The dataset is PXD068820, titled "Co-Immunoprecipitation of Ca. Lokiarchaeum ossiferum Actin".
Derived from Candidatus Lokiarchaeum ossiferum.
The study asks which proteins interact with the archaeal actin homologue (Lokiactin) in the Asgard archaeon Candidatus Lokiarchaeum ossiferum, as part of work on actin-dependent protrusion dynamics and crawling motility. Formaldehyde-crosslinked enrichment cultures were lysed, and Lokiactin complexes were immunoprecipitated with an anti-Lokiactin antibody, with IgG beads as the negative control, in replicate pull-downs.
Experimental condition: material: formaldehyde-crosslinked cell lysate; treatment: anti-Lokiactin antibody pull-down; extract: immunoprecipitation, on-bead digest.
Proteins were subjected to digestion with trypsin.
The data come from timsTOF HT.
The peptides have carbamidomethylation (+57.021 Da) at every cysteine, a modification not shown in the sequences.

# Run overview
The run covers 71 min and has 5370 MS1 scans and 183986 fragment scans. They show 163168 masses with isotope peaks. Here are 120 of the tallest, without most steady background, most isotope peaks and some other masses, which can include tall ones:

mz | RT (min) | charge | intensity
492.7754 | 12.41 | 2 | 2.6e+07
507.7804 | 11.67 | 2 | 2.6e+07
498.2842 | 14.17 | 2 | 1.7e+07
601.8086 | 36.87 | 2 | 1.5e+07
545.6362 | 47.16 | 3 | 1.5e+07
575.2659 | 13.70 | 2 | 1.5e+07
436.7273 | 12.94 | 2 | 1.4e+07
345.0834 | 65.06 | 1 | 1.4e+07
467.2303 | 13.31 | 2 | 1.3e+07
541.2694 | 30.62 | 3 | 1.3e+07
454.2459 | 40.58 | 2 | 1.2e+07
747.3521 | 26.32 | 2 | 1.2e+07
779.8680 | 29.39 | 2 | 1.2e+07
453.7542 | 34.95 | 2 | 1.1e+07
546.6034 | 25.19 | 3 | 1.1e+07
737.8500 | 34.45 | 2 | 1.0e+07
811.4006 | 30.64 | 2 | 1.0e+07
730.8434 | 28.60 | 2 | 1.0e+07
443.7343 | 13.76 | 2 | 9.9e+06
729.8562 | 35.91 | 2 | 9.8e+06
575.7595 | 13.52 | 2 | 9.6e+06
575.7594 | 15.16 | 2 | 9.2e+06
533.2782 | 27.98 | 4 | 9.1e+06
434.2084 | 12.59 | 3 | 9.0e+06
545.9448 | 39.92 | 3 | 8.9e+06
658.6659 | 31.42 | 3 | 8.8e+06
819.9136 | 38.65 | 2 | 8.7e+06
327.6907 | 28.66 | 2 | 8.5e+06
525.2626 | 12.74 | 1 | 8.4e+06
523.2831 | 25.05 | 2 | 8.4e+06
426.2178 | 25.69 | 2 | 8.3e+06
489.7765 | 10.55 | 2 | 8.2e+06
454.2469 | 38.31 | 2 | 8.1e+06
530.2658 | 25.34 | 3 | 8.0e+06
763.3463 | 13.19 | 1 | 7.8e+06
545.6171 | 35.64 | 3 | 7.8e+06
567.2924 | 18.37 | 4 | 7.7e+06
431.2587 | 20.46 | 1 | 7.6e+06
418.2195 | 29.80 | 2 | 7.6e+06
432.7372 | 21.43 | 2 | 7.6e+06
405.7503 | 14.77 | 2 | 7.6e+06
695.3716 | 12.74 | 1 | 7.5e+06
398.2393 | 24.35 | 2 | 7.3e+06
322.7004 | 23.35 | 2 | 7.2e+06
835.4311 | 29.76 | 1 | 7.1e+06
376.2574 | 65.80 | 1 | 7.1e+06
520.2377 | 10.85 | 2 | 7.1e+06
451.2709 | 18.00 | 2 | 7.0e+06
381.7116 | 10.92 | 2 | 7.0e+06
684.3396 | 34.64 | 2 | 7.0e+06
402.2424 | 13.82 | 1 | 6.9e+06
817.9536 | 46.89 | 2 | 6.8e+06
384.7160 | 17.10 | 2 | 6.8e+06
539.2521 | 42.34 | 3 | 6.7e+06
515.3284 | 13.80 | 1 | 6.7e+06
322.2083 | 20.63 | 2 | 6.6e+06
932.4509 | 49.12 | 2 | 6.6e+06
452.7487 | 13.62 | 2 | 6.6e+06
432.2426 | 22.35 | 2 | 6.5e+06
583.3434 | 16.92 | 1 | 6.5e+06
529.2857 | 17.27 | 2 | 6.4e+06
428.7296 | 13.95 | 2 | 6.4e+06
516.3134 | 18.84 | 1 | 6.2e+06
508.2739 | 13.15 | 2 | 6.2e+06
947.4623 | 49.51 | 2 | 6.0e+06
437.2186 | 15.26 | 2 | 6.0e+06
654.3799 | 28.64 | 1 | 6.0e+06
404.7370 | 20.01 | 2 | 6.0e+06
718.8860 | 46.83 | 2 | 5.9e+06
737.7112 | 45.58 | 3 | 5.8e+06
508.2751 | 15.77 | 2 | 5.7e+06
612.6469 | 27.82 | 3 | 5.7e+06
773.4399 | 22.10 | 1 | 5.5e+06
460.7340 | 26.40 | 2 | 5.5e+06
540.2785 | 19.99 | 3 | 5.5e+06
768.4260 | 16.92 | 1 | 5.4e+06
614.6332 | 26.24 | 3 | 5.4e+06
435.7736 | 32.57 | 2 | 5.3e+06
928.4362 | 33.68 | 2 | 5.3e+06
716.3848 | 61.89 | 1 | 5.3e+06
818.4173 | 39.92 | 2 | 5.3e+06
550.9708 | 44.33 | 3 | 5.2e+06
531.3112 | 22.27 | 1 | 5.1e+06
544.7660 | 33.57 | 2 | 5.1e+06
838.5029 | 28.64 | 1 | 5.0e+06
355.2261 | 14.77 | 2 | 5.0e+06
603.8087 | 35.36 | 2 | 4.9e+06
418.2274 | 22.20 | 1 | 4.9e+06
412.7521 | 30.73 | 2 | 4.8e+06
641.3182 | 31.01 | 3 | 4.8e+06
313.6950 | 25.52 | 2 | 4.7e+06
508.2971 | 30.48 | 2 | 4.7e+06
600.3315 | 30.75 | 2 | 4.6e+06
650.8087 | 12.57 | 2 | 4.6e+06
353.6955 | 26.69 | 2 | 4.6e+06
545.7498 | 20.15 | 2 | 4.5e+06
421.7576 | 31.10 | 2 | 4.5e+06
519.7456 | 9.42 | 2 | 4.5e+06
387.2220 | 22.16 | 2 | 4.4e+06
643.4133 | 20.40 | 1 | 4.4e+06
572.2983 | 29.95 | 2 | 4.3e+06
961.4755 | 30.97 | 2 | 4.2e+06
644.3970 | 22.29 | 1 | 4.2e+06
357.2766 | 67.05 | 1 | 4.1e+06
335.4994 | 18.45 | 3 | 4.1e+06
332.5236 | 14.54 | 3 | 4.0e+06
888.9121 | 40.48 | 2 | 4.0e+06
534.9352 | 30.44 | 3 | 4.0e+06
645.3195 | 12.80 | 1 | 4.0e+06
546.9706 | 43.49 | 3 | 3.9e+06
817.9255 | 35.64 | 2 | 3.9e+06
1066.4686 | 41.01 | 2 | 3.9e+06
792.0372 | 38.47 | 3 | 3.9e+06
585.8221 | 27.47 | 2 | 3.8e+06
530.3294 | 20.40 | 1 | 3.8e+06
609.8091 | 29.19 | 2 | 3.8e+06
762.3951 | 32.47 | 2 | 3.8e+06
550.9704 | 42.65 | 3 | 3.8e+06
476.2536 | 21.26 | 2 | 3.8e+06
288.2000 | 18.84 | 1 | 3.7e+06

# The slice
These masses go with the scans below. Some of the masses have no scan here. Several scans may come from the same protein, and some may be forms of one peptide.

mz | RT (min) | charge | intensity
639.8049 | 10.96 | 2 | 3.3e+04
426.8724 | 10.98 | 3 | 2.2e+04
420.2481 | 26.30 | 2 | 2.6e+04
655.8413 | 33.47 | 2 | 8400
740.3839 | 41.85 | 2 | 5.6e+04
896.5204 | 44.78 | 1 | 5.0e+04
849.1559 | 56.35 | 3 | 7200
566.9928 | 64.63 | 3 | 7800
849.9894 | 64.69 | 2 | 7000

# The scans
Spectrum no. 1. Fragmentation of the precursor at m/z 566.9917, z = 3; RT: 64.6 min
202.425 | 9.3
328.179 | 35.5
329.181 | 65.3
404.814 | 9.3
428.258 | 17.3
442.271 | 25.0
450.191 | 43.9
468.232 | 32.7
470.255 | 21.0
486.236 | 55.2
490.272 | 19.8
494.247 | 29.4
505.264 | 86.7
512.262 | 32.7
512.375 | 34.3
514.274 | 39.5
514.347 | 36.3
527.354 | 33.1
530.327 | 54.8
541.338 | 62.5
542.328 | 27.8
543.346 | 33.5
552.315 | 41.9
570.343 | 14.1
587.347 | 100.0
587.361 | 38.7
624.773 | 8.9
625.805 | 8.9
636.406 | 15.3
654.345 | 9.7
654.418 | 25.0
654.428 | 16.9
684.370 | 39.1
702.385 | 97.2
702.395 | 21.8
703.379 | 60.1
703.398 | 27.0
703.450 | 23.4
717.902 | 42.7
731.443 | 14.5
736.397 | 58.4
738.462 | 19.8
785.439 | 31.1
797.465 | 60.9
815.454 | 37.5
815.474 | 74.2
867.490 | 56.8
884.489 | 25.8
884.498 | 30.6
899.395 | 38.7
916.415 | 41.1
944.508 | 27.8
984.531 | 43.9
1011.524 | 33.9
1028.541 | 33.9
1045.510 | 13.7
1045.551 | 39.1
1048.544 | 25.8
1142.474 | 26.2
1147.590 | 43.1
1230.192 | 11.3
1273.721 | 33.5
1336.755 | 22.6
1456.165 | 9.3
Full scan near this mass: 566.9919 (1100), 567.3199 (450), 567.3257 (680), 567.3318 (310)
Annotated peaks: 530.327 y5 | 587.347 y6 | 702.385 y7 | 815.454 y8 | 944.508 y9 | 1045.551 y10 | 428.258 b4 | 541.338 b5 | 654.418 b6 | 884.498 b8 | 329.181 y3-NH3 | 684.370 y7-H2O | 797.465 y8-H2O | 1028.541 y10-NH3 | 514.274 y10-H2O++ | 636.406 b6-H2O | 867.490 b8-NH3 | 1336.755 b13-NH3
Putative peptide: VISQLLTELDGLAQAK [confident]
Source protein: VCP-like ATPase (NEF87_004010, A0ABY6HW16)

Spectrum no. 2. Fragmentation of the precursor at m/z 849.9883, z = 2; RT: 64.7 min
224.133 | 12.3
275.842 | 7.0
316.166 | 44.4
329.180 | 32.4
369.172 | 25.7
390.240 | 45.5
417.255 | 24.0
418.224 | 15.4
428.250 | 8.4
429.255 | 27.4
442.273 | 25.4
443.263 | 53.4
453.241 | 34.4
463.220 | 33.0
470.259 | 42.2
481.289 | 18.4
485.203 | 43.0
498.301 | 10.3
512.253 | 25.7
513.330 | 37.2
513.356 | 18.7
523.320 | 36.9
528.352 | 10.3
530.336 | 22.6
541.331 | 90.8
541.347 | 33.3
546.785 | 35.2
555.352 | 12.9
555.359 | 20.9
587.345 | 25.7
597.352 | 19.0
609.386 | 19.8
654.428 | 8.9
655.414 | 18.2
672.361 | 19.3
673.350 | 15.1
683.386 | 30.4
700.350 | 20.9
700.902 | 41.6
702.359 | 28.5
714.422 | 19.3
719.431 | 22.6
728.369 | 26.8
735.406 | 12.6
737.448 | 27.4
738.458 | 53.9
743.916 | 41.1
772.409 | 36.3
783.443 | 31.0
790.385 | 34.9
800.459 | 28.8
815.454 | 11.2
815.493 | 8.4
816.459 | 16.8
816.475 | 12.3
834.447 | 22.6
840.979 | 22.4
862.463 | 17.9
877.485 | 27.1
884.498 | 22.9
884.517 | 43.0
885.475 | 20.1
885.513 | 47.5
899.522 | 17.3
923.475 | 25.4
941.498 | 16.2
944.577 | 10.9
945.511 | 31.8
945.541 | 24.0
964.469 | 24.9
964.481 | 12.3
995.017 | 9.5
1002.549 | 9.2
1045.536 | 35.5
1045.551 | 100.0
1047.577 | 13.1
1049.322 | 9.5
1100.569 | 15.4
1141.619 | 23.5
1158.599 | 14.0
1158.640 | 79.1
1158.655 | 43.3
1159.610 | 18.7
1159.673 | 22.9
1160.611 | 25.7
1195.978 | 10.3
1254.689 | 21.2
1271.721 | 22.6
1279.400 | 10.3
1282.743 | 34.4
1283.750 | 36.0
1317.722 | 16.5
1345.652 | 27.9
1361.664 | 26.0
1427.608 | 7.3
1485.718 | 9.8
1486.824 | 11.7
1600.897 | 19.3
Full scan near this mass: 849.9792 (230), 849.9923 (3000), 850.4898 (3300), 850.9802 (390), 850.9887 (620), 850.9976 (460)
The same neutral mass as scan 1, at another charge and at about the same time. The peaks in common include scan 1's b4, b5, b6, b8, y5, y6, y8 and y10.
Annotated peaks: 417.255 y4 | 530.336 y5 | 587.345 y6 | 815.454 y8 | 1045.551 y10 | 1158.640 y11 | 1271.721 y12 | 1486.824 y14 | 743.916 y14++ | 800.459 y15++ | 428.250 b4 | 541.331 b5 | 654.428 b6 | 884.517 b8 | 1282.743 b12 | 329.180 y3-NH3 | 1141.619 y11-NH3 | 1254.689 y12-NH3 | 735.406 y14-NH3++ | 523.320 b5-H2O | 737.448 b7-H2O | 738.458 b7-NH3 | 840.979 parent-H2O++ | 1283.750 b12 isotope
Putative peptide: VISQLLTELDGLAQAK [confident]
Source protein: VCP-like ATPase (NEF87_004010, A0ABY6HW16)

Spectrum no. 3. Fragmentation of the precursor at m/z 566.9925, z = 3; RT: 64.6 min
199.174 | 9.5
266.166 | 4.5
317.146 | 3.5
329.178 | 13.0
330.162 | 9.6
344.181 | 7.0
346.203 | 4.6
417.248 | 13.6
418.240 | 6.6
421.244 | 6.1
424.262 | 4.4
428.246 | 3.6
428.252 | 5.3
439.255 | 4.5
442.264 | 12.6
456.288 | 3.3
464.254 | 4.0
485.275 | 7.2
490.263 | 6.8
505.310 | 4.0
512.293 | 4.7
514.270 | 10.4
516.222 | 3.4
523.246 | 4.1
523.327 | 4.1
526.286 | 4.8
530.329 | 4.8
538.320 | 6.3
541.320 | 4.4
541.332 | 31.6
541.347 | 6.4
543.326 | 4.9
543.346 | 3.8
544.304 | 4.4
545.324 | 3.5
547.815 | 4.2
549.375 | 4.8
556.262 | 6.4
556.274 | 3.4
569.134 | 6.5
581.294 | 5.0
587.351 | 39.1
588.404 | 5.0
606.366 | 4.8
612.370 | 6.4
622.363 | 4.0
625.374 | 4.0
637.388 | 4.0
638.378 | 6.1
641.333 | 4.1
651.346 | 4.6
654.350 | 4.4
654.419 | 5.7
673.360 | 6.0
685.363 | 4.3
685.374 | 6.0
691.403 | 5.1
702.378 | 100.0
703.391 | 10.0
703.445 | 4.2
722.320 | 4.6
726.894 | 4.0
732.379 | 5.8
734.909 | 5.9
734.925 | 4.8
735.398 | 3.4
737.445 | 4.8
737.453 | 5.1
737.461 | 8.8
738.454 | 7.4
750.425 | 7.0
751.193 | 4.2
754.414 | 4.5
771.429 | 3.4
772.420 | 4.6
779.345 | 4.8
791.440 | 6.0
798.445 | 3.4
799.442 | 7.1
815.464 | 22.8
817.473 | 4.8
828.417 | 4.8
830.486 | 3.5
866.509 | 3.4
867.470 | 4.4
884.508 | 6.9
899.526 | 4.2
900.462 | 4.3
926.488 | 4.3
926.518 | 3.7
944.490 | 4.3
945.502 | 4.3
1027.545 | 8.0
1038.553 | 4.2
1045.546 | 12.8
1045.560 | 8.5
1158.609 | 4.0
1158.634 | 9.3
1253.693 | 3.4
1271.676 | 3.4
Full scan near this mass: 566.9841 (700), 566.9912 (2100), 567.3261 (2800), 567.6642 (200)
The same precursor as scan 1 and at about the same time. Shared peaks include scan 1's b6, b8, y5, y6, y7, y8, y9 and y10.
Annotated peaks: 346.203 y3 | 417.248 y4 | 530.329 y5 | 587.351 y6 | 702.378 y7 | 815.464 y8 | 944.490 y9 | 1045.546 y10 | 1158.634 y11 | 428.252 b4 | 541.332 b5 | 654.419 b6 | 884.508 b8 | 329.178 y3-NH3 | 685.363 y7-NH3 | 798.445 y8-NH3 | 926.488 y9-H2O | 1027.545 y10-H2O | 514.270 y10-H2O++ | 1253.693 y12-H2O | 734.909 y14-H2O++ | 735.398 y14-NH3++ | 791.440 y15-H2O++ | 523.327 b5-H2O | 637.388 b6-NH3 | 737.453 b7-H2O | 866.509 b8-H2O | 867.470 b8-NH3 | 344.181 LTE internal | 442.264 ISQL internal
Putative peptide: VISQLLTELDGLAQAK [confident]
Source protein: VCP-like ATPase (NEF87_004010, A0ABY6HW16)

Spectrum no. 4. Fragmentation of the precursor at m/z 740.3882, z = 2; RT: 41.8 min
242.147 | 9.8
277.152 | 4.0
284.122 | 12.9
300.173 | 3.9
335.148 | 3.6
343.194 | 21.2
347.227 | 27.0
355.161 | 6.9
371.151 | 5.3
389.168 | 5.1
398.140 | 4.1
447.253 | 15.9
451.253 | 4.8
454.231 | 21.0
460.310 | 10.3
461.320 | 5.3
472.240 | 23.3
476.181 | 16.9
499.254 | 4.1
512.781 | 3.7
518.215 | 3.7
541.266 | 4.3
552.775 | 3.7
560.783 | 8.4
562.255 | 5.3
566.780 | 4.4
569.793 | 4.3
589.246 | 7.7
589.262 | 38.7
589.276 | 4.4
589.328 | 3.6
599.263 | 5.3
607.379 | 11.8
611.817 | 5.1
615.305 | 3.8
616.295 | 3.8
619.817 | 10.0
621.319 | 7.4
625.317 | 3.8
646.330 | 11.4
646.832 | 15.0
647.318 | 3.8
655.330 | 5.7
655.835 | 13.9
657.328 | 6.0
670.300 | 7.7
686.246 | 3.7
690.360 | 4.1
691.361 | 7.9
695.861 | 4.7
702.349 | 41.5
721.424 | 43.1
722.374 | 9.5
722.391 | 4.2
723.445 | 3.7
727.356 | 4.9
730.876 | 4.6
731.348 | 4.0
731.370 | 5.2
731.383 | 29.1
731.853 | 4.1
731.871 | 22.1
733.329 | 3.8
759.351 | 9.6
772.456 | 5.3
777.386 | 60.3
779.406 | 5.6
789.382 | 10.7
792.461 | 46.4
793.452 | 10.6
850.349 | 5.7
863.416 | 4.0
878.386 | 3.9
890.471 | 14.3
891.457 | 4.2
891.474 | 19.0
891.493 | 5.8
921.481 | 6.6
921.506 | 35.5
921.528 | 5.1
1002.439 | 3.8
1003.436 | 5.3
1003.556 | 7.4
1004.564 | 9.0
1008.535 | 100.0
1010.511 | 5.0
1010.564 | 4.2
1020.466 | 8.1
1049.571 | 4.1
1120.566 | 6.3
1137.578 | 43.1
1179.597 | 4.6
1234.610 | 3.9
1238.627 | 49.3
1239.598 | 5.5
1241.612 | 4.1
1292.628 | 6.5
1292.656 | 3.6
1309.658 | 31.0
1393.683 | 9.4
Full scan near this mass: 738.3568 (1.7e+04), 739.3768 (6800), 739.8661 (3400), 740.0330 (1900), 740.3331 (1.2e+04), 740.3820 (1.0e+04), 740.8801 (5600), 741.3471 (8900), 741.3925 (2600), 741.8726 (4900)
Annotated peaks: 347.227 y3 | 460.310 y4 | 607.379 y5 | 721.424 y6 | 792.461 y7 | 921.506 y8 | 1008.535 y9 | 1137.578 y10 | 1238.627 y11 | 619.817 y11++ | 1309.658 y12 | 655.330 y12++ | 242.147 b3 | 343.194 b4 | 472.240 b5 | 759.351 b8 | 1020.466 b10 | 1120.566 y10-NH3 | 560.783 y10-NH3++ | 1292.628 y12-NH3 | 646.330 y12-H2O++ | 646.832 y12-NH3++ | 695.861 y13-H2O++ | 454.231 b5-H2O | 541.266 b6-H2O | 670.300 b7-H2O | 1002.439 b10-H2O | 1003.436 b10-NH3 | 731.383 parent-H2O++ | 731.871 parent-NH3++ | 389.168 ATES internal
Putative peptide: AVATESEANFISIK [confident]
Source protein: VCP-like ATPase (NEF87_004010, A0ABY6HW16)

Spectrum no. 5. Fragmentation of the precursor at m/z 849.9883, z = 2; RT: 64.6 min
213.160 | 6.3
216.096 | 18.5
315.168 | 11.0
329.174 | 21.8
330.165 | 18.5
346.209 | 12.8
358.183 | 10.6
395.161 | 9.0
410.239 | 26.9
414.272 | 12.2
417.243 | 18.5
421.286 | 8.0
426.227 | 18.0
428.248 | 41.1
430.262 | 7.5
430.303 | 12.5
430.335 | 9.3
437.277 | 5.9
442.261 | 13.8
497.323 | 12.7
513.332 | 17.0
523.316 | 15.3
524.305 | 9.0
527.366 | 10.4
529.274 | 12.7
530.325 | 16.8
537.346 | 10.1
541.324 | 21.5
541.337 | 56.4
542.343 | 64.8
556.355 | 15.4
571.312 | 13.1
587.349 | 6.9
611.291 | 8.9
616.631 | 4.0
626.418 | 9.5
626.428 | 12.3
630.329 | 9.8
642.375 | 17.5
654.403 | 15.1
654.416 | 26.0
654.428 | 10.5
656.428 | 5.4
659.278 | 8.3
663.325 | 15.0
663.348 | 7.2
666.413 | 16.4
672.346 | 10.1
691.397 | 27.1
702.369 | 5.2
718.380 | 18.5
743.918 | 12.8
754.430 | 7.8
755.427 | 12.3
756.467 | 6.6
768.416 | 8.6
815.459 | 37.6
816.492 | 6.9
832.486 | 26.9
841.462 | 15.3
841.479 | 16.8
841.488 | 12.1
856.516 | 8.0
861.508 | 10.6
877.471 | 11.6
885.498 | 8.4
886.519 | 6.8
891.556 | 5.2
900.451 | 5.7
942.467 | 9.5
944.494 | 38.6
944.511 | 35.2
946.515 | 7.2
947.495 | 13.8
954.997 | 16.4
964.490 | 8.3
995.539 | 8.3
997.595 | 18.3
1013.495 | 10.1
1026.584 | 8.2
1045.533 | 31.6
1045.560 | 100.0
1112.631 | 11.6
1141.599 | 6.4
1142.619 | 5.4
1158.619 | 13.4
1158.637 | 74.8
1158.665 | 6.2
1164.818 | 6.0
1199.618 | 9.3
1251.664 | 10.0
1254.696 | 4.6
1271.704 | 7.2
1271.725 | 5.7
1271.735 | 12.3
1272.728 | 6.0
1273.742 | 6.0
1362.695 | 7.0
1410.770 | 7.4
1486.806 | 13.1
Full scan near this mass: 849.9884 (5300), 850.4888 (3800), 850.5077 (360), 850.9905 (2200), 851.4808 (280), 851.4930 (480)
The same precursor as scan 2 and at about the same time. Recurring here: scan 2's y5, y6, y8, y10, y11, y12, y14 and y14++.
Annotated peaks: 346.209 y3 | 417.243 y4 | 530.325 y5 | 587.349 y6 | 702.369 y7 | 815.459 y8 | 944.511 y9 | 1045.560 y10 | 1158.637 y11 | 1271.725 y12 | 1486.806 y14 | 743.918 y14++ | 213.160 b2 | 428.248 b4 | 541.337 b5 | 654.416 b6 | 997.595 b9 | 1112.631 b10 | 1141.599 y11-NH3 | 571.312 y11-NH3++ | 1254.696 y12-NH3 | 691.397 y13-H2O++ | 410.239 b4-H2O | 523.316 b5-H2O | 524.305 b5-NH3 | 626.428 a6 | 841.479 parent-NH3++ | 216.096 SQ internal | 1272.728 y12 isotope | 1273.742 y12 2nd isotope
Putative peptide: VISQLLTELDGLAQAK [confident]
Source protein: VCP-like ATPase (NEF87_004010, A0ABY6HW16)

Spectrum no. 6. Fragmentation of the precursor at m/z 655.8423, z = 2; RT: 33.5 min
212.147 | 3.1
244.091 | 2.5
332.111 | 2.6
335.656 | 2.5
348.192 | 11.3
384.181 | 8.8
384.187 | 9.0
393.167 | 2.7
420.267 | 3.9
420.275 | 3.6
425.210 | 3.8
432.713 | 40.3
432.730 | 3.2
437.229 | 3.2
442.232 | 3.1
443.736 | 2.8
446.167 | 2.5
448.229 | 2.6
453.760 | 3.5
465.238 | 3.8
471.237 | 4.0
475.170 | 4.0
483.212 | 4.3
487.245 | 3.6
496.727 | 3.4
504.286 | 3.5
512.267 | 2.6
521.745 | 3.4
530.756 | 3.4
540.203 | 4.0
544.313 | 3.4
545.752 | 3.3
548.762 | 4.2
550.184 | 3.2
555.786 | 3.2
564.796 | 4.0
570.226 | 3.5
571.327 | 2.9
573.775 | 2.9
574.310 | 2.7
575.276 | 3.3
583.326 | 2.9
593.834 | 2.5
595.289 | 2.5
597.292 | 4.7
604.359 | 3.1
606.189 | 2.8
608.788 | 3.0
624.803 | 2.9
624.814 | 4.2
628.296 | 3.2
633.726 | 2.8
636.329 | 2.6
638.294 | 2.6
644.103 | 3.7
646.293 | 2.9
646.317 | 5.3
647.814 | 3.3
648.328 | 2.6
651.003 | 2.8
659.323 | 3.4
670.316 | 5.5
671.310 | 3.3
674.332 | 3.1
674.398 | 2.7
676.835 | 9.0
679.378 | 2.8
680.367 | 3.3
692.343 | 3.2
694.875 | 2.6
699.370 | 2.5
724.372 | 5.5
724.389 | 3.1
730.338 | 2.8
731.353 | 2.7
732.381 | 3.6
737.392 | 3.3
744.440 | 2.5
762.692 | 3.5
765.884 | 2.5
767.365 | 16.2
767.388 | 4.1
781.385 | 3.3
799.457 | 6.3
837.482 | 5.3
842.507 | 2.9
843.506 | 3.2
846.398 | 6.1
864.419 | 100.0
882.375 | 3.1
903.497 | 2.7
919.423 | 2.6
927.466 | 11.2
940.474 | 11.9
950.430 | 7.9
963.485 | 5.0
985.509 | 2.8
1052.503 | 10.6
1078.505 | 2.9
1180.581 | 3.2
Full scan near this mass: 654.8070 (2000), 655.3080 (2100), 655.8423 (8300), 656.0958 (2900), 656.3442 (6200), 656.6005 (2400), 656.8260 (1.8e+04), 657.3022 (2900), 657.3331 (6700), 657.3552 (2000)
Annotated peaks: 670.316 y6 | 335.656 y6++ | 767.365 y7 | 384.187 y7++ | 864.419 y8 | 432.713 y8++ | 963.485 y9 | 348.192 b3 | 544.313 b5 | 846.398 y8-H2O
Putative peptide: LAYVPPPGPEDR [probable]
Source protein: VCP-like ATPase (NEF87_004010, A0ABY6HW16)

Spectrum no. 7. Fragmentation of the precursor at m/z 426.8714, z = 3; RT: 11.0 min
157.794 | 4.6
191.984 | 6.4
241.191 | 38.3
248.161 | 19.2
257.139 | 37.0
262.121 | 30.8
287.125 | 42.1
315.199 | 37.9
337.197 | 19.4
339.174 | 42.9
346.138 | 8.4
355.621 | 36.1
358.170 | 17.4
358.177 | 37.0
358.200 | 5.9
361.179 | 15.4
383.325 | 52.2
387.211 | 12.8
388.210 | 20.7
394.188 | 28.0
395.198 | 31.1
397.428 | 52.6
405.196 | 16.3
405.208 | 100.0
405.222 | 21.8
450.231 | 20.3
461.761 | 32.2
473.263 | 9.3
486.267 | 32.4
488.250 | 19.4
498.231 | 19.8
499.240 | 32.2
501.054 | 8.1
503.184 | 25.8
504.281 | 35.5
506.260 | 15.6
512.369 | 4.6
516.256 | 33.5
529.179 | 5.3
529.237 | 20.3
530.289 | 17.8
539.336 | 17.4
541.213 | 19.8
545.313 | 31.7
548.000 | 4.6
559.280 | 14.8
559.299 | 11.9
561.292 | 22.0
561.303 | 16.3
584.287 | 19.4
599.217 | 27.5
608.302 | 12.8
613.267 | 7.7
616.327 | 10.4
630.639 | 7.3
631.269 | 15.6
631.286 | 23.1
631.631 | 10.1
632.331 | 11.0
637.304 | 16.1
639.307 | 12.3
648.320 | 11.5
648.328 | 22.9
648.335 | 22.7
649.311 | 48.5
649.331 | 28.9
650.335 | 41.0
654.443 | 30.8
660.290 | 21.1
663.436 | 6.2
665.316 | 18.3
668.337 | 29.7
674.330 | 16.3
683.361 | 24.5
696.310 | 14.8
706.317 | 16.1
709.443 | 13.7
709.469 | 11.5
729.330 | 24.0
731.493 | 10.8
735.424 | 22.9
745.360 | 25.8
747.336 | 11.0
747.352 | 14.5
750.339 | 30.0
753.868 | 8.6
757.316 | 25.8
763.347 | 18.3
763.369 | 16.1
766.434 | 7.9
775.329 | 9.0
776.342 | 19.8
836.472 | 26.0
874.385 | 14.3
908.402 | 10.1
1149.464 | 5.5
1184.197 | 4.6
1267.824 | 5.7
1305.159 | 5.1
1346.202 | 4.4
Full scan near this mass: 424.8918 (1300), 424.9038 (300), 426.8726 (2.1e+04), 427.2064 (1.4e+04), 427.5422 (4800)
Annotated peaks: 405.208 y3 | 504.281 y4 | 561.303 y5 | 648.328 y6 | 763.369 y7 | 358.177 b4 | 516.256 b6 | 631.286 b7 | 775.329 b9 | 874.385 b10 | 486.267 y4-H2O | 745.360 y7-H2O | 613.267 b7-H2O | 757.316 b9-H2O | 747.336 a9
Putative peptide: RGSGGTDSGVTER [confident]
Source protein: VCP-like ATPase (NEF87_004010, A0ABY6HW16)

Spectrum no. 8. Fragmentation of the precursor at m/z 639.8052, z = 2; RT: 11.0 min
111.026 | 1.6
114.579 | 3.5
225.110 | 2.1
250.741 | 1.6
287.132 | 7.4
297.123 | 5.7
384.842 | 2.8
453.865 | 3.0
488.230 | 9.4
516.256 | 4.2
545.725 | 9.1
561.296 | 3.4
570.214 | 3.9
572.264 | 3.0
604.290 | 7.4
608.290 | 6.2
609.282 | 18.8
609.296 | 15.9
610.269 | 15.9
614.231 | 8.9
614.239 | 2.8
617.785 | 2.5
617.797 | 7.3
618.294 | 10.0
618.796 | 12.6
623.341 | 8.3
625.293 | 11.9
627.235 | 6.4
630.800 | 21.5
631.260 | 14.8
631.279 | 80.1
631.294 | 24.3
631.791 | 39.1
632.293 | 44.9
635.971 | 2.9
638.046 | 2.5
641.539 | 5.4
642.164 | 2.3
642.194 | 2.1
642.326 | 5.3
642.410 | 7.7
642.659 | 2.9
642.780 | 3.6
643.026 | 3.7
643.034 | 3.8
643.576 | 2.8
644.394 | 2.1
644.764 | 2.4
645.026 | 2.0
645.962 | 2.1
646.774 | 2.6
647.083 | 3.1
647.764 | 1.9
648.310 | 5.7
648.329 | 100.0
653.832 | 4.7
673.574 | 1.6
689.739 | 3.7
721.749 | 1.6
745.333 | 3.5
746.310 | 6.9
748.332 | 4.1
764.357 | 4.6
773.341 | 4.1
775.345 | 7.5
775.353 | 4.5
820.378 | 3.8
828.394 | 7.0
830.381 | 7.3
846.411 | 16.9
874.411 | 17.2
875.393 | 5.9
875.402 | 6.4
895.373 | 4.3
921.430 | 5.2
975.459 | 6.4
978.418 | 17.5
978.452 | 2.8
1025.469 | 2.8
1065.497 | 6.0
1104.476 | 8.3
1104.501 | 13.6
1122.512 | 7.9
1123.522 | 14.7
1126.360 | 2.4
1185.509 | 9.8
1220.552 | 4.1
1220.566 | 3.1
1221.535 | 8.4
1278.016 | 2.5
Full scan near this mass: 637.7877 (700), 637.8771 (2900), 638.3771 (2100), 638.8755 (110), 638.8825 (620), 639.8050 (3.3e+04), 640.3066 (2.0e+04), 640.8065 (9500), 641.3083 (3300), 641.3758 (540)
Same neutral mass as scan 7, at another charge and at about the same time. Recurring here: that scan's b6, b7, b9, y5 and y6.
Annotated peaks: 561.296 y5 | 648.329 y6 | 921.430 y9 | 978.452 y10 | 1065.497 y11 | 1122.512 y12 | 516.256 b6 | 631.279 b7 | 775.345 b9 | 874.411 b10 | 975.459 b11 | 488.230 b11++ | 1104.501 b12 | 287.132 y2-NH3 | 745.333 y7-H2O | 846.411 y8-H2O | 630.800 parent-H2O++ | 631.294 parent-NH3++
Putative peptide: RGSGGTDSGVTER [confident]
Source protein: VCP-like ATPase (NEF87_004010, A0ABY6HW16)

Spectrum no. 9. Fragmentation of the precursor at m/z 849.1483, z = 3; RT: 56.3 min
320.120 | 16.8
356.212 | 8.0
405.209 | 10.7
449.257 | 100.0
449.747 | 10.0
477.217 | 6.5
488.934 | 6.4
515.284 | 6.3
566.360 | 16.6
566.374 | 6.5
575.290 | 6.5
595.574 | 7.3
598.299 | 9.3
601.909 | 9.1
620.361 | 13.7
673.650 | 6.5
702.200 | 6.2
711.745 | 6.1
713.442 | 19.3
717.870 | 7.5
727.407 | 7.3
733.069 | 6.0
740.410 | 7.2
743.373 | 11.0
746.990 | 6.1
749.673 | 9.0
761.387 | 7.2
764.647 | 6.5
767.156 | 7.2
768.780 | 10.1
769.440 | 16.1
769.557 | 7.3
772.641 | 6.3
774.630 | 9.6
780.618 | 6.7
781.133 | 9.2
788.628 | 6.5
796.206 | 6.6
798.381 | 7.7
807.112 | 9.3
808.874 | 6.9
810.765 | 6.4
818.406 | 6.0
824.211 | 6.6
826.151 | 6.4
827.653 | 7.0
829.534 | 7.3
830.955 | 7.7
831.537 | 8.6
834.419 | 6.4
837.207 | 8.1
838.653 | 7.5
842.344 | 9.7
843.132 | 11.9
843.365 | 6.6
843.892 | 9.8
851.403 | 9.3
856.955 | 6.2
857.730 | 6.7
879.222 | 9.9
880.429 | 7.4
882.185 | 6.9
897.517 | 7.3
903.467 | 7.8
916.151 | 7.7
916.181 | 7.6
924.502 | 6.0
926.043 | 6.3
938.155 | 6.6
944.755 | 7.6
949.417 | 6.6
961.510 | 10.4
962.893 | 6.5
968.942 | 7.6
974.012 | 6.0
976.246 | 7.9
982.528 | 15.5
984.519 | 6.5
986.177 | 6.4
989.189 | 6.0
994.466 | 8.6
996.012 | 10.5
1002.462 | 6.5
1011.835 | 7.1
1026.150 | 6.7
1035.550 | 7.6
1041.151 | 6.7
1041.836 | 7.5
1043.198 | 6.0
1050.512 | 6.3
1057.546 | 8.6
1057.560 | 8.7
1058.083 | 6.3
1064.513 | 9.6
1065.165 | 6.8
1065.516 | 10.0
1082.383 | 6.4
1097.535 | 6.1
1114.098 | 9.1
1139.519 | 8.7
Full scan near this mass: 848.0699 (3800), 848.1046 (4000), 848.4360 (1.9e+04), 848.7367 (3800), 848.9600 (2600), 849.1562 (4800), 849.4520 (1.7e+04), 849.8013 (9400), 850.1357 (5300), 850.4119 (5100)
Annotated peaks: 897.517 y8 | 449.257 y8++ | 982.528 y18++ | 356.212 b3 | 974.012 y18-NH3++ | 843.132 parent-H2O+++
Putative peptide: EIILIAATNRPDILDPALMRPGR [possible]
Source protein: VCP-like ATPase (NEF87_004010, A0ABY6HW16), if the peptide is right

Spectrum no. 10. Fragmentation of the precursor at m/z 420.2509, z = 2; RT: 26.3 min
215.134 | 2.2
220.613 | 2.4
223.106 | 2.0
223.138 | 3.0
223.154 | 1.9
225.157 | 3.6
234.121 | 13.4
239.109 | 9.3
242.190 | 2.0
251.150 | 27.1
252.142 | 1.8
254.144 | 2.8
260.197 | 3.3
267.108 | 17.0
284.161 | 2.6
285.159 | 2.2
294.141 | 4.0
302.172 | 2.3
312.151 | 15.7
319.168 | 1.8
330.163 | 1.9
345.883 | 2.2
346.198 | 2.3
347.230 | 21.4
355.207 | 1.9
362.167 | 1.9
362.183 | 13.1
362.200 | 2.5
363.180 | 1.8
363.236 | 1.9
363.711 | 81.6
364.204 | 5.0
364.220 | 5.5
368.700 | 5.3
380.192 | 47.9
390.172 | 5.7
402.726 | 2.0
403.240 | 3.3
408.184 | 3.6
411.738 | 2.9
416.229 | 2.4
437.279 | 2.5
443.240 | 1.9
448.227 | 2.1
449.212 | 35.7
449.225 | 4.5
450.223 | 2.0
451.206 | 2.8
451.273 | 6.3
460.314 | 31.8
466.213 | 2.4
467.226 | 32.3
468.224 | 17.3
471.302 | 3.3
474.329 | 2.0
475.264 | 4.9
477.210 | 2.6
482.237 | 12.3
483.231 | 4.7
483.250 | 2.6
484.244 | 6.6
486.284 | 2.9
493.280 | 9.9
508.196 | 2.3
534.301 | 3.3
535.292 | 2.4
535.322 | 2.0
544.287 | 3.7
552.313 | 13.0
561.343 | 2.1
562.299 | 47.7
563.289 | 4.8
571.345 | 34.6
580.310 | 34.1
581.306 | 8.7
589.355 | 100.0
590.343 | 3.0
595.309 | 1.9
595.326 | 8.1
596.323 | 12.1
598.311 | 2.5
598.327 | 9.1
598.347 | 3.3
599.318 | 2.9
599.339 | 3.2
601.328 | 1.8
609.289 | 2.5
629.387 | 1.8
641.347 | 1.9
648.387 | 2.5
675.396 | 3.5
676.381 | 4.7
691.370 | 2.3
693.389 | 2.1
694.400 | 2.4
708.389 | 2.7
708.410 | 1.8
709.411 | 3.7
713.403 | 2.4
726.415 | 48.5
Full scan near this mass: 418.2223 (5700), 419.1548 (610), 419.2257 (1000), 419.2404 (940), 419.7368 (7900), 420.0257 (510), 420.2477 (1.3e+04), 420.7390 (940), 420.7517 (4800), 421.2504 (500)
Annotated peaks: 260.197 y2 | 347.230 y3 | 460.314 y4 | 589.355 y5 | 726.415 y6 | 363.711 y6++ | 251.150 b2 | 380.192 b3 | 493.280 b4 | 580.310 b5 | 693.389 b6 | 571.345 y5-H2O | 708.410 y6-H2O | 362.183 b3-H2O | 475.264 b4-H2O | 562.299 b5-H2O | 223.154 a2 | 552.313 a5 | 411.738 parent-NH3++ | 267.108 HE internal | 330.163 ELS internal | 467.226 HELS internal
Putative peptide: LHELSLK [probable]
Source protein: VCP-like ATPase (NEF87_004010, A0ABY6HW16)

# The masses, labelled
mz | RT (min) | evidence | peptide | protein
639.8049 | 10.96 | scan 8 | RGSGGTDSGVTER | VCP-like ATPase (A0ABY6HW16)
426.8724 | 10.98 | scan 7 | RGSGGTDSGVTER | VCP-like ATPase (A0ABY6HW16)
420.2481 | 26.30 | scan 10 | LHELSLK | VCP-like ATPase (A0ABY6HW16)
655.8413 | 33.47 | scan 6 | LAYVPPPGPEDR | VCP-like ATPase (A0ABY6HW16)
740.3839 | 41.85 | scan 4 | AVATESEANFISIK | VCP-like ATPase (A0ABY6HW16)
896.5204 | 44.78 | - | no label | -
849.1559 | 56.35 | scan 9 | EIILIAATNRPDILDPALMRPGR (uncertain) | VCP-like ATPase (A0ABY6HW16), if the peptide is right
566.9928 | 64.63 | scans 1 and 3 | VISQLLTELDGLAQAK | VCP-like ATPase (A0ABY6HW16)
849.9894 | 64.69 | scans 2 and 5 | VISQLLTELDGLAQAK | VCP-like ATPase (A0ABY6HW16)

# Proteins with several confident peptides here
- Scans 1, 2, 3, 4, 5, 6, 7, 8 and 10: 5 peptides of VCP-like ATPase (NEF87_004010, A0ABY6HW16). These scans cover residues 520-533, 576-604, 631-642 and 661-667 of its 746 residues. Scan 9 may belong here too.